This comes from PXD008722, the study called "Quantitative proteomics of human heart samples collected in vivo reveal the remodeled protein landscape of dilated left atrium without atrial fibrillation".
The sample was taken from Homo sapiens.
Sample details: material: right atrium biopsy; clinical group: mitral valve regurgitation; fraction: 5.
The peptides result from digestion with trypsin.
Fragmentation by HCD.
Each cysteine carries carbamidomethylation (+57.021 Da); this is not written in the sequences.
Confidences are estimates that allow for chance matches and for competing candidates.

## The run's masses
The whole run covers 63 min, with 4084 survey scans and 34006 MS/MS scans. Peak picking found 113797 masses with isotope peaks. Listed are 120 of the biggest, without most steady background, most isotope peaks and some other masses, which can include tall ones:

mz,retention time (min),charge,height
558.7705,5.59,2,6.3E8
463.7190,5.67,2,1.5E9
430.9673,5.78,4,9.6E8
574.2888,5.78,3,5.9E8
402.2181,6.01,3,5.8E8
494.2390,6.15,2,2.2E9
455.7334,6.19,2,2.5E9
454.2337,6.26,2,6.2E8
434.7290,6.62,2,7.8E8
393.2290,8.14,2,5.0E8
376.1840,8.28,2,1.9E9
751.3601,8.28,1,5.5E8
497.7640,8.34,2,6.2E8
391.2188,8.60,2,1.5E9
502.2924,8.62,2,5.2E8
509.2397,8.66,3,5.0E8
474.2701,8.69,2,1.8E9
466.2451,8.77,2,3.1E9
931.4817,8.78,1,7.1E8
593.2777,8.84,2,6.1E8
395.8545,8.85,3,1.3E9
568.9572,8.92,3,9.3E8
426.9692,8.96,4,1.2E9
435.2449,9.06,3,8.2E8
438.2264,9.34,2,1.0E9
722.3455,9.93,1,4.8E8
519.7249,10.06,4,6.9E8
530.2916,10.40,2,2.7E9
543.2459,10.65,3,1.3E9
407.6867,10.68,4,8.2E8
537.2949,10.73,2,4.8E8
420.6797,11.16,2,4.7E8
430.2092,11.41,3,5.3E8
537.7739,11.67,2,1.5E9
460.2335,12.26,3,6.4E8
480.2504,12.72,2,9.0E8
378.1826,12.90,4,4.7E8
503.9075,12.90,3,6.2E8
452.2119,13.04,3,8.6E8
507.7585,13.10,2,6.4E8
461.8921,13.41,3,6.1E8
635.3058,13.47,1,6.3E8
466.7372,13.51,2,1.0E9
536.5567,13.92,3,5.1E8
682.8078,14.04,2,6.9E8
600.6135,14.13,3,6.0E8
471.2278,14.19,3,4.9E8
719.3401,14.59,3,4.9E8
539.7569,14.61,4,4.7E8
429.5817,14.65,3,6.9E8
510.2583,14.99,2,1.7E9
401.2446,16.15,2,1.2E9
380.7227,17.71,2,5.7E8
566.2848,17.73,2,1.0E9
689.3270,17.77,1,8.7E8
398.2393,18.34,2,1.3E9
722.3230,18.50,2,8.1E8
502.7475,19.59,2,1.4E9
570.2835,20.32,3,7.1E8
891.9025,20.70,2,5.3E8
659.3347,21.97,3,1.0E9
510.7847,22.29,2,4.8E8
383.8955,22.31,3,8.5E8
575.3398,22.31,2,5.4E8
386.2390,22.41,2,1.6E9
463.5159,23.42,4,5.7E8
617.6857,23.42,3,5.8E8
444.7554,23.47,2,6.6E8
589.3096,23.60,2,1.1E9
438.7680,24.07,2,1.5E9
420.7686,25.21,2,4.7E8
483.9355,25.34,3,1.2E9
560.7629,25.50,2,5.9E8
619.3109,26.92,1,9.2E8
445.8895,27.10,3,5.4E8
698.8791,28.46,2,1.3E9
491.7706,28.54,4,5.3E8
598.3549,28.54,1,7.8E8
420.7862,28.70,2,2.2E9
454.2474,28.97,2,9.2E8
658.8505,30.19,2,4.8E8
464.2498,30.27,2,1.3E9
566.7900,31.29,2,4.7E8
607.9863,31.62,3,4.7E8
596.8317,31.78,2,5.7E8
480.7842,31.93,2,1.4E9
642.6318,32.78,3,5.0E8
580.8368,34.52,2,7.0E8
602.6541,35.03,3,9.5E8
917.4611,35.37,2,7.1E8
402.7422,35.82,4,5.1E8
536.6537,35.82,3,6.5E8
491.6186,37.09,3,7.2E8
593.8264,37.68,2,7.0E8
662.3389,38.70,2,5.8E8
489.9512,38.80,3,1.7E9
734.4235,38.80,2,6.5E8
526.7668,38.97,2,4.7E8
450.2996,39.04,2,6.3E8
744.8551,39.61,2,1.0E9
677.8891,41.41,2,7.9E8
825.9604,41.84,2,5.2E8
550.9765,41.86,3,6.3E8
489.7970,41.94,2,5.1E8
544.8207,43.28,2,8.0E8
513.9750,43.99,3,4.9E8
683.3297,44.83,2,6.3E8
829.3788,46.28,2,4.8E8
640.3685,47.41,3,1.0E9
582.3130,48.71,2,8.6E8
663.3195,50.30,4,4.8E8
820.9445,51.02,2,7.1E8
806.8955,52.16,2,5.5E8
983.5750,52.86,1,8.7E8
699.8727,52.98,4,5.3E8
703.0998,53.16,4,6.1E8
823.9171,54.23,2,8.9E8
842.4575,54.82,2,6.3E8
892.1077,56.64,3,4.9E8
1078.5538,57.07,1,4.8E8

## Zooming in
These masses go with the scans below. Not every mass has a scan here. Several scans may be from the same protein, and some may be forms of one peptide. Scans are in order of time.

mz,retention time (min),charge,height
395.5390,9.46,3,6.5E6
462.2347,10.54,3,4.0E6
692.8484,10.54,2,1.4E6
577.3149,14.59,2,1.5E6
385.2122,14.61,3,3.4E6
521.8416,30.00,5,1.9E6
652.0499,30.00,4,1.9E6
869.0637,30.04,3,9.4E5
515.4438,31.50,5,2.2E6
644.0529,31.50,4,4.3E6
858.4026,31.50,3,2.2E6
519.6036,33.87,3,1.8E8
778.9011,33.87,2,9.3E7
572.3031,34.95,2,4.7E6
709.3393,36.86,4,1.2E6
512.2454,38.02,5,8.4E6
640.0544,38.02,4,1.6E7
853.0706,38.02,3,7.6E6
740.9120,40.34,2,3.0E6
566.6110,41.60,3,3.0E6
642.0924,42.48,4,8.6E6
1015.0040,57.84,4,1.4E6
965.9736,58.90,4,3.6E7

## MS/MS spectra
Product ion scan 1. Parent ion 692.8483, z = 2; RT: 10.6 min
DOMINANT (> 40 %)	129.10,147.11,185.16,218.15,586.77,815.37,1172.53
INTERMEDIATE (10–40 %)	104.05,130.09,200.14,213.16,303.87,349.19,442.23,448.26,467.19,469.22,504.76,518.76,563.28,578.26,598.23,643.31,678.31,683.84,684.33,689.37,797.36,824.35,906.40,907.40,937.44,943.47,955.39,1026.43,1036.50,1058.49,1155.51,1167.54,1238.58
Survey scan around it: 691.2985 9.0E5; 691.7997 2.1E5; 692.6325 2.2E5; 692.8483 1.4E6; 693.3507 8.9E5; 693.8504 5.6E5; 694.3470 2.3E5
Leading candidate: VINDKHDDVMAK
Conf.: secure, 99%
Competing matches: nothing close
Peak labels:
147.11	y1
218.15	y2
349.19	y3
448.26	y4
563.28	y5
678.31	y6
815.37	y7
943.47	y8
1058.49	y9
1172.53	y10
586.77	y10 2+
643.31	y11 2+
213.16	b2
442.23	b4
937.44	b8
469.22	b8 2+
1036.50	b9
518.76	b9 2+
1167.54	b10
1238.58	b11
129.10	y1-H2O
130.09	y1-NH3
200.14	y2-H2O
797.36	y7-H2O
1155.51	y10-NH3
578.26	y10-NH3 2+
689.37	b6-H2O
185.16	a2
683.84	precursor-H2O 2+
684.33	precursor-NH3 2+
467.19	HDDV internal
104.05	immonium M

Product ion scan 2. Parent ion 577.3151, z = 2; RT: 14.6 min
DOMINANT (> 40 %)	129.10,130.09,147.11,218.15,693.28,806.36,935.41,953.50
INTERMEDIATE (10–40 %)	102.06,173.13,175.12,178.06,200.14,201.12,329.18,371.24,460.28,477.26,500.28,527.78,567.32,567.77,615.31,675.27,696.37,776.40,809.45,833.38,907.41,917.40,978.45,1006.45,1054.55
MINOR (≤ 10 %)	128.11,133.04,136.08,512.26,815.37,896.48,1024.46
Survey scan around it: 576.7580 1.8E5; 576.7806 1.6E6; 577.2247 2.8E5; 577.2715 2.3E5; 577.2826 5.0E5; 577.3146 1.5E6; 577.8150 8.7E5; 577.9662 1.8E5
Leading candidate: VTGSLETKYR
Conf.: secure, 99%
Competing matches: nothing close
Peak labels:
175.12	y1
567.32	y4
696.37	y5
809.45	y6
896.48	y7
953.50	y8
477.26	y8 2+
1054.55	y9
527.78	y9 2+
201.12	b2
173.13	a2
102.06	immonium E
136.08	immonium Y

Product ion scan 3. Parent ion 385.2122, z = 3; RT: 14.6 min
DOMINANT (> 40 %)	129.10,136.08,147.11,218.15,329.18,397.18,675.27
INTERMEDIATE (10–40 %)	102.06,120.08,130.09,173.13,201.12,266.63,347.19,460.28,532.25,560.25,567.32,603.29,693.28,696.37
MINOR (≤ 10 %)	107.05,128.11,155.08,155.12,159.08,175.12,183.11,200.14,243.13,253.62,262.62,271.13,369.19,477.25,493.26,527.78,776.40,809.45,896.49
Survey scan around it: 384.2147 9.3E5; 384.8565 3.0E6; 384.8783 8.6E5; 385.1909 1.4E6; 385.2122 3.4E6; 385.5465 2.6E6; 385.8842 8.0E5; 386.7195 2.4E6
Same neutral mass as scan 2, at another charge and at about the same time. Recurring here: scan 2's b2, y1, y4, y5, y6, y7, y8 2+ and y9 2+.
Leading candidate: VTGSLETKYR
Conf.: secure, 99%
Competing matches: nothing close
Peak labels:
175.12	y1
567.32	y4
696.37	y5
809.45	y6
896.49	y7
477.25	y8 2+
527.78	y9 2+
201.12	b2
183.11	b2-H2O
173.13	a2
102.06	immonium E
136.08	immonium Y

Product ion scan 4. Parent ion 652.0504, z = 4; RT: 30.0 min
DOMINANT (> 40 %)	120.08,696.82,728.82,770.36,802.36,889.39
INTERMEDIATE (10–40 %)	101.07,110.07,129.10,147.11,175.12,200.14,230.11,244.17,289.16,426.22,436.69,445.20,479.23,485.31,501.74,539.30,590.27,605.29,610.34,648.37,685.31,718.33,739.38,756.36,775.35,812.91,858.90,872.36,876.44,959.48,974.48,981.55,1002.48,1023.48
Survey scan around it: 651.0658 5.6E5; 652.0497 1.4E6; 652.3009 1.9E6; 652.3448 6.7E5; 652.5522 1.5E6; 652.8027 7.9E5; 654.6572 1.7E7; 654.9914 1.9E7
Leading candidate: SRW(diox)QQGNIFSCSVM(ox)HEALHNR
Conf.: probable, 85%
Competing matches: nothing close
Peak labels:
175.12	y1
289.16	y2
426.22	y3
539.30	y4
610.34	y5
739.38	y6
876.44	y7
1023.48	y8
605.29	y10 2+
685.31	y11 2+
728.82	y12 2+
802.36	y13 2+
858.90	y14 2+
590.27	b4
718.33	b5
775.35	b6
889.39	b7
445.20	b7 2+
1002.48	b8
501.74	b8 2+
959.48	y8-CH4SO
696.82	y12-CH4SO 2+
770.36	y13-CH4SO 2+
872.36	b7-NH3
436.69	b7-NH3 2+
974.48	a8
101.07	immonium Q
110.07	immonium H
120.08	immonium F

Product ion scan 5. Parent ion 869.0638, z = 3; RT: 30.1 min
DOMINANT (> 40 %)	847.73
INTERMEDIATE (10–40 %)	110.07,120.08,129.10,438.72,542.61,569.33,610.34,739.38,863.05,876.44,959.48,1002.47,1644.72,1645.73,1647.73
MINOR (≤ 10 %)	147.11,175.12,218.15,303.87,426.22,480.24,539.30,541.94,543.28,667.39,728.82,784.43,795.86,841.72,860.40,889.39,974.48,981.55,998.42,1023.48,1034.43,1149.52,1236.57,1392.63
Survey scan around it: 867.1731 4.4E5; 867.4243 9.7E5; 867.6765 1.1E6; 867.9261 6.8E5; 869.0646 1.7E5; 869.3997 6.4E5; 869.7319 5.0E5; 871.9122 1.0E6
Same neutral mass as scan 4, at another charge and at about the same time. Shared peaks include scan 4's y1, y3, y4, y5, y6, y7, y8 and y12 2+.
Leading candidate: SRW(diox)QQGNIFSCSVM(ox)HEALHNR
Conf.: favoured, 80%
Competing matches: nothing close
Peak labels:
175.12	y1
426.22	y3
539.30	y4
610.34	y5
739.38	y6
876.44	y7
438.72	y7 2+
1023.48	y8
728.82	y12 2+
889.39	b7
1002.47	b8
1236.57	b10
998.42	b16 2+
959.48	y8-CH4SO
1392.63	y12-CH4SO
974.48	a8
847.73	precursor-CH4SO 3+
863.05	precursor-H2O 3+
110.07	immonium H
120.08	immonium F

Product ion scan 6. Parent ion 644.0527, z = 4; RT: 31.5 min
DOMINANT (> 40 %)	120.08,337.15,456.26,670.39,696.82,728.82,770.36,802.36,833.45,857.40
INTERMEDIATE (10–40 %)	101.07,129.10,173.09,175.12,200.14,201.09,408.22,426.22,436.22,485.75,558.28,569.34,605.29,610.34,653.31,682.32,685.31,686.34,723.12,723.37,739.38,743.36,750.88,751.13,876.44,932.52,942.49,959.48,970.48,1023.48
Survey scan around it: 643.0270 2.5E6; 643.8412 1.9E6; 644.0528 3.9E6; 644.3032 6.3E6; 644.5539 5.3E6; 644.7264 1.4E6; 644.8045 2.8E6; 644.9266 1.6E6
Relative to scan 4, the neutral mass is about 31.99 Da lighter. Recurring here: that scan's y5, y6, y7, y8, y10 2+, y11 2+, y12 2+ and y13 2+. Moved by the same mass: scan 4's b4 to 558.28, b5 to 686.34, b6 to 743.36, b7 to 857.40, b8 to 970.48.
Leading candidate: SRWQQGNIFSCSVM(ox)HEALHNR
Conf.: secure, 99%
Competing matches: nothing close
Peak labels:
175.12	y1
426.22	y3
610.34	y5
739.38	y6
876.44	y7
1023.48	y8
605.29	y10 2+
685.31	y11 2+
728.82	y12 2+
802.36	y13 2+
558.28	b4
686.34	b5
743.36	b6
857.40	b7
970.48	b8
485.75	b8 2+
959.48	y8-CH4SO
653.31	y11-CH4SO 2+
696.82	y12-CH4SO 2+
770.36	y13-CH4SO 2+
942.49	a8
173.09	EA-CO internal
201.09	EA internal
101.07	immonium Q
120.08	immonium F
Likely interfering peptide: EPQVYTLPPSR, charge 2, m/z 643.84; its peaks: y4 456.26, y5 569.34, y6 670.39, y7 833.45, y8 932.52

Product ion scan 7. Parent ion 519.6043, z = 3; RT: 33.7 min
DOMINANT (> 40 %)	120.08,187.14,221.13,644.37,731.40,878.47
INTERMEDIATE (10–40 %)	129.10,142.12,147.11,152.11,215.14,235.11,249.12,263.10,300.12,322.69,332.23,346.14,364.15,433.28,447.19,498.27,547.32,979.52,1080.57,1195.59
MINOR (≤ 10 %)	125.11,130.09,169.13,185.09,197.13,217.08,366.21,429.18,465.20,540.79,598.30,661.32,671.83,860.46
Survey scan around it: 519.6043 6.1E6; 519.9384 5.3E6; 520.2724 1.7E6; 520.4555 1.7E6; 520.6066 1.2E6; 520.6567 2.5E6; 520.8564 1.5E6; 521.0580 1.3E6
Leading candidate: LTFDTTFSPNTGKK
Conf.: secure, 99%
Competing matches: nothing close
Peak labels:
147.11	y1
332.23	y3
433.28	y4
547.32	y5
644.37	y6
322.69	y6 2+
731.40	y7
366.21	y7 2+
878.47	y8
979.52	y9
1080.57	y10
540.79	y10 2+
1195.59	y11
598.30	y11 2+
671.83	y12 2+
215.14	b2
129.10	y1-H2O
130.09	y1-NH3
860.46	y8-H2O
197.13	b2-H2O
661.32	b6-H2O
187.14	a2
185.09	SP internal
217.08	DT internal
221.13	TF-CO internal
235.11	FS internal
249.12	TF internal
263.10	FD internal
346.14	TFD-H2O internal
364.15	TFD internal
465.20	TFDT internal
498.27	PNTGK internal
120.08	immonium F

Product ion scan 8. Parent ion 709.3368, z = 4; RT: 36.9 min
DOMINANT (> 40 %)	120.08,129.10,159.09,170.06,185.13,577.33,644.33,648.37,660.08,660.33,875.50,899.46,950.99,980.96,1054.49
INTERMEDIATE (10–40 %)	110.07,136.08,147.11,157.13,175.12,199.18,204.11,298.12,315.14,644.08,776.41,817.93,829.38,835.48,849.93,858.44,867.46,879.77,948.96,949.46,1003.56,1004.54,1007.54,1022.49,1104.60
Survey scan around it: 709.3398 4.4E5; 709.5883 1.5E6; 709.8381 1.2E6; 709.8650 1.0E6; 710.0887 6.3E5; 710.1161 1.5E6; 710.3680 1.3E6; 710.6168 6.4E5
Leading candidate: WQQGNIFSCSVM(ox)HEALHNRFTQK
Conf.: uncertain, 60%
Competing matches: nothing close
Peak labels:
147.11	y1
980.96	y16 2+
1054.49	y17 2+
315.14	b2
129.10	y1-H2O
776.41	y6-NH3
948.96	y16-CH4SO 2+
1022.49	y17-CH4SO 2+
298.12	b2-NH3
110.07	immonium H
120.08	immonium F
159.09	immonium W
949.46	y16-CH4SO 2+ 13C

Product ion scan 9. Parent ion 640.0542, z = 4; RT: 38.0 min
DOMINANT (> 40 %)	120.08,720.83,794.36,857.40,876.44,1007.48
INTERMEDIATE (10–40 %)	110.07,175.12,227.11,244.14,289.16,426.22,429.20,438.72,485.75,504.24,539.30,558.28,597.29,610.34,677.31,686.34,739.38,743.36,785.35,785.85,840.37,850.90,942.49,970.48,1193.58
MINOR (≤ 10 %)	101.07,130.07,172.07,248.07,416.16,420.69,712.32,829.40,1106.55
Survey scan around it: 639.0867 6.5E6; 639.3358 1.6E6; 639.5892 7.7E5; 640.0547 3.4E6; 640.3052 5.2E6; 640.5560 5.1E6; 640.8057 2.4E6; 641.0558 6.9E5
Relative to scan 6, this peptide measures about 15.99 Da lighter. Recurring here: that scan's b7, b8, b8 2+, y1, y3, y5, y6 and y7. Moved by the same mass, divided by the ion's charge: scan 6's y8 to 1007.48, y10 2+ to 597.29, y11 2+ to 677.31, y12 2+ to 720.83, y13 2+ to 794.36.
Leading candidate: SRWQQGNIFSCSVMHEALHNR
Conf.: secure, 99%
Competing matches: nothing close
Peak labels:
175.12	y1
289.16	y2
426.22	y3
539.30	y4
610.34	y5
739.38	y6
876.44	y7
438.72	y7 2+
1007.48	y8
504.24	y8 2+
1106.55	y9
1193.58	y10
597.29	y10 2+
677.31	y11 2+
720.83	y12 2+
794.36	y13 2+
850.90	y14 2+
244.14	b2
558.28	b4
686.34	b5
743.36	b6
857.40	b7
429.20	b7 2+
970.48	b8
485.75	b8 2+
785.35	y13-H2O 2+
785.85	y13-NH3 2+
227.11	b2-NH3
840.37	b7-NH3
420.69	b7-NH3 2+
829.40	a7
942.49	a8
172.07	GN internal
248.07	SC internal
101.07	immonium Q
110.07	immonium H
120.08	immonium F

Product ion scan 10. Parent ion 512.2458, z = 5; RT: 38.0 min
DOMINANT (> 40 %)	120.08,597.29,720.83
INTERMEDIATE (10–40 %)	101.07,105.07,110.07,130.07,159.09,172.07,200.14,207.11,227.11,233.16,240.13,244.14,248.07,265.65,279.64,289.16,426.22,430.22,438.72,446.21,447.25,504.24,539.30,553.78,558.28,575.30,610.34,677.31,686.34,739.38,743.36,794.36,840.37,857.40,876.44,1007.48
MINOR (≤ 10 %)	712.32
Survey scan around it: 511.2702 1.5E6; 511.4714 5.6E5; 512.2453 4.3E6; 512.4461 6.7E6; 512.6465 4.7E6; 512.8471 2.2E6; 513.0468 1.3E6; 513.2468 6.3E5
The same neutral mass as scan 9, at another charge and at about the same time. Shared peaks include that scan's y7, y7 2+, y8, y8 2+, y10 2+, y11 2+, y12 2+ and y13 2+.
Leading candidate: SRWQQGNIFSCSVMHEALHNR
Conf.: secure, 99%
Competing matches: nothing close
Peak labels:
289.16	y2
426.22	y3
539.30	y4
610.34	y5
739.38	y6
876.44	y7
438.72	y7 2+
1007.48	y8
504.24	y8 2+
553.78	y9 2+
597.29	y10 2+
677.31	y11 2+
720.83	y12 2+
794.36	y13 2+
244.14	b2
430.22	b3
558.28	b4
279.64	b4 2+
686.34	b5
743.36	b6
857.40	b7
712.32	y12-NH3 2+
227.11	b2-NH3
840.37	b7-NH3
172.07	GN internal
248.07	SC internal
101.07	immonium Q
110.07	immonium H
120.08	immonium F
159.09	immonium W

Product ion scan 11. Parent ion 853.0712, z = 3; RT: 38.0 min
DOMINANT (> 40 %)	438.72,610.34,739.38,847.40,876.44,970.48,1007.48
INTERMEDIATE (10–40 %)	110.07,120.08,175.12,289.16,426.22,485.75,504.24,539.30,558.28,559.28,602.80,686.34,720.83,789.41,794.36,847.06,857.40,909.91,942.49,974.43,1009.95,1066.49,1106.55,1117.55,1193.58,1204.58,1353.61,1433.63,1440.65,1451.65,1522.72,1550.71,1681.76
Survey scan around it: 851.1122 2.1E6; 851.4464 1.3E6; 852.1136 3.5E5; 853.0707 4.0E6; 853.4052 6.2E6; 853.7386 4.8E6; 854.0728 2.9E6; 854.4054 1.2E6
Same neutral mass as scan 10, in a different charge state and at about the same time. Shared peaks include scan 10's y5, y6, y7, y7 2+, y8, y8 2+, y12 2+ and y13 2+.
Leading candidate: SRWQQGNIFSCSVMHEALHNR
Conf.: secure, 99%
Competing matches: nothing close
Peak labels:
175.12	y1
289.16	y2
426.22	y3
539.30	y4
610.34	y5
739.38	y6
876.44	y7
438.72	y7 2+
1007.48	y8
504.24	y8 2+
1106.55	y9
1193.58	y10
1353.61	y11
1440.65	y12
720.83	y12 2+
794.36	y13 2+
558.28	b4
686.34	b5
857.40	b7
970.48	b8
485.75	b8 2+
1117.55	b9
559.28	b9 2+
1204.58	b10
602.80	b10 2+
1451.65	b12
1550.71	b13
1681.76	b14
909.91	b15 2+
974.43	b16 2+
1009.95	b17 2+
1066.49	b18 2+
1433.63	b12-H2O
942.49	a8
1522.72	a13
847.06	precursor-H2O 3+
847.40	precursor-NH3 3+
110.07	immonium H
120.08	immonium F

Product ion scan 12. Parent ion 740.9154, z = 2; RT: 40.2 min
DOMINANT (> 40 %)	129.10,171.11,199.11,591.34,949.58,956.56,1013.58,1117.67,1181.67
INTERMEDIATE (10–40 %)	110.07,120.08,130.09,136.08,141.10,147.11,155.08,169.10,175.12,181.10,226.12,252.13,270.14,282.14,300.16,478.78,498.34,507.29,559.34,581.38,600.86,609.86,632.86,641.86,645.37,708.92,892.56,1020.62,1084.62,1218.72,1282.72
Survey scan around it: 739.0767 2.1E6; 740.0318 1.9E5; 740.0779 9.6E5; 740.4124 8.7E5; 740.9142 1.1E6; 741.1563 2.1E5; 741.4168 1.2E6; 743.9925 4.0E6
Leading candidate: TPTPAGPTIM(ox)PLIR
Conf.: secure, 99%
Competing matches: nothing close
Peak labels:
175.12	y1
498.34	y4
645.37	y5
956.56	y8
478.78	y8 2+
1013.58	y9
507.29	y9 2+
1084.62	y10
1181.67	y11
591.34	y11 2+
1282.72	y12
641.86	y12 2+
199.11	b2
300.16	b3
581.38	y5-CH4SO
892.56	y8-CH4SO
949.58	y9-CH4SO
1020.62	y10-CH4SO
1117.67	y11-CH4SO
559.34	y11-CH4SO 2+
1218.72	y12-CH4SO
609.86	y12-CH4SO 2+
632.86	y12-H2O 2+
181.10	b2-H2O
282.14	b3-H2O
171.11	a2
708.92	precursor-CH4SO 2+
141.10	PA-CO internal
155.08	GP internal
169.10	PA internal
226.12	PAG internal
252.13	TPA-H2O internal
270.14	TPA internal

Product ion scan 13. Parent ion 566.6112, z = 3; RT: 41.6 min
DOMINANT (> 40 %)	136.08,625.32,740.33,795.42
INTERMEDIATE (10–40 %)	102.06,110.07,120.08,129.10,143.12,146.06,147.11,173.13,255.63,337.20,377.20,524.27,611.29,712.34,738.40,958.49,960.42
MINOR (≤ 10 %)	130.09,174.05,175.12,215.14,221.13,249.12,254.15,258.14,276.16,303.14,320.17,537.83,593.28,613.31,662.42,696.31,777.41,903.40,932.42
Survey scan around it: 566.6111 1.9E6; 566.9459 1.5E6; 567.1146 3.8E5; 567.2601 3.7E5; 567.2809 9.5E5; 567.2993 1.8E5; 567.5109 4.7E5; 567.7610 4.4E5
Leading candidate: YRW(kyn)TEYGLTFTEK
Conf.: probable, 90%
Competing matches: nothing close
Peak labels:
147.11	y1
276.16	y2
377.20	y3
524.27	y4
625.32	y5
738.40	y6
795.42	y7
958.49	y8
320.17	b2
255.63	b3 2+
611.29	b4
740.33	b5
903.40	b6
960.42	b7
129.10	y1-H2O
130.09	y1-NH3
258.14	y2-H2O
777.41	y7-H2O
303.14	b2-NH3
593.28	b4-H2O
712.34	a5
932.42	a7
215.14	LT internal
221.13	TF-CO internal
249.12	TF internal
102.06	immonium E
120.08	immonium F
136.08	immonium Y

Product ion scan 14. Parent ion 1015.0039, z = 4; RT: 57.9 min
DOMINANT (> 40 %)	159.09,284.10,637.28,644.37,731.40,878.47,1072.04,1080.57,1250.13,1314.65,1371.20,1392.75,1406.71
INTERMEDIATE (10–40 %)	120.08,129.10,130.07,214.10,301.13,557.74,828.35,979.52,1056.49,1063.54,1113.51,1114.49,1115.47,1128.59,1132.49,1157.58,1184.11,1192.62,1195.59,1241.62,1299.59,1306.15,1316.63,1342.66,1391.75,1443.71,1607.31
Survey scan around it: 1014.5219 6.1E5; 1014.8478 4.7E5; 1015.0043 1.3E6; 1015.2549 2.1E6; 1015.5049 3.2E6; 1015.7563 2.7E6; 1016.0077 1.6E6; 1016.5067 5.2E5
Against scan 7, this peptide measures about 2500.20 Da heavier. Shared peaks include scan 7's y6, y7, y8, y9, y10 and y11.
Leading candidate: WNTDNTLGTEIAIEDQICQGLKLTFDTTFSPNTGKK
Conf.: probable, 90%
Competing matches: nothing close
Peak labels:
644.37	y6
731.40	y7
878.47	y8
979.52	y9
1080.57	y10
1195.59	y11
1342.66	y12
1443.71	y13
1072.04	y19 2+
1128.59	y20 2+
1192.62	y21 2+
1250.13	y22 2+
1314.65	y23 2+
1371.20	y24 2+
1406.71	y25 2+
301.13	b2
1132.49	b10
129.10	y1-H2O
1063.54	y10-NH3
1184.11	y21-NH3 2+
1241.62	y22-NH3 2+
1306.15	y23-NH3 2+
284.10	b2-NH3
828.35	b7-NH3
1114.49	b10-H2O
1115.47	b10-NH3
1299.59	b12-NH3
120.08	immonium F
159.09	immonium W

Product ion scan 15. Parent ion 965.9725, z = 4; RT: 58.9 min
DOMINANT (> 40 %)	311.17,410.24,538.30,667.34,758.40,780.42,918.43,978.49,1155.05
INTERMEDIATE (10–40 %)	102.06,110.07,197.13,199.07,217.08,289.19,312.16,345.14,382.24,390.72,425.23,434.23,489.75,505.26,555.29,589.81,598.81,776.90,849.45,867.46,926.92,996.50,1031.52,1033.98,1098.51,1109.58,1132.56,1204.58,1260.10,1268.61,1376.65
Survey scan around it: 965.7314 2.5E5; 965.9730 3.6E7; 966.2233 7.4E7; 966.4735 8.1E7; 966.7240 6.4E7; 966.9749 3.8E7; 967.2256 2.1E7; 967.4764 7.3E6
Leading candidate: unassigned

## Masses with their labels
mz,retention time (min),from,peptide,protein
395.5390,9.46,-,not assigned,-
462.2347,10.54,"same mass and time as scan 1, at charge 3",VINDKHDDVMAK,PSMD1
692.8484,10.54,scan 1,VINDKHDDVMAK,PSMD1
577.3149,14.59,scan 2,VTGSLETKYR,VDAC1
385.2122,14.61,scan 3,VTGSLETKYR,VDAC1
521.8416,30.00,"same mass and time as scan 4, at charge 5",SRW(diox)QQGNIFSCSVM(ox)HEALHNR,IGHG3
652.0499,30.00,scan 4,SRW(diox)QQGNIFSCSVM(ox)HEALHNR,IGHG3
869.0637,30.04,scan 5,SRW(diox)QQGNIFSCSVM(ox)HEALHNR (uncertain),"IGHG3, if the peptide is right"
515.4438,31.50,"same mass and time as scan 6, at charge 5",SRWQQGNIFSCSVM(ox)HEALHNR,IGHG3
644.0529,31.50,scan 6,SRWQQGNIFSCSVM(ox)HEALHNR,IGHG3
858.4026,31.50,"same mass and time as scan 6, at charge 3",SRWQQGNIFSCSVM(ox)HEALHNR,IGHG3
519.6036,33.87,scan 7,LTFDTTFSPNTGKK,VDAC2
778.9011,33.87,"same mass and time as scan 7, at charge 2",LTFDTTFSPNTGKK,VDAC2
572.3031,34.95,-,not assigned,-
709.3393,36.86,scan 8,WQQGNIFSCSVM(ox)HEALHNRFTQK (uncertain),"IGHG3, if the peptide is right"
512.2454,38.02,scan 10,SRWQQGNIFSCSVMHEALHNR,IGHG3
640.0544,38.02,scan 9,SRWQQGNIFSCSVMHEALHNR,IGHG3
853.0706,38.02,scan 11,SRWQQGNIFSCSVMHEALHNR,IGHG3
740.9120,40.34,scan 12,TPTPAGPTIM(ox)PLIR,QKI
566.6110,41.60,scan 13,YRW(kyn)TEYGLTFTEK,VDAC1
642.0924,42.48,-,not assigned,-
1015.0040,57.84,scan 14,WNTDNTLGTEIAIEDQICQGLKLTFDTTFSPNTGKK,VDAC2
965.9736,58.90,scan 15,not assigned,-

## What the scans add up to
- Scans 2, 3 and 13: 2 peptides of Non-selective voltage-gated ion channel VDAC1 (VDAC1, P21796). These scans cover residues 54-74 of its 283 residues.
- Scans 7 and 14: 2 peptides of Non-selective voltage-gated ion channel VDAC2 (VDAC2, P45880). These scans cover residues 86-121 of its 294 residues.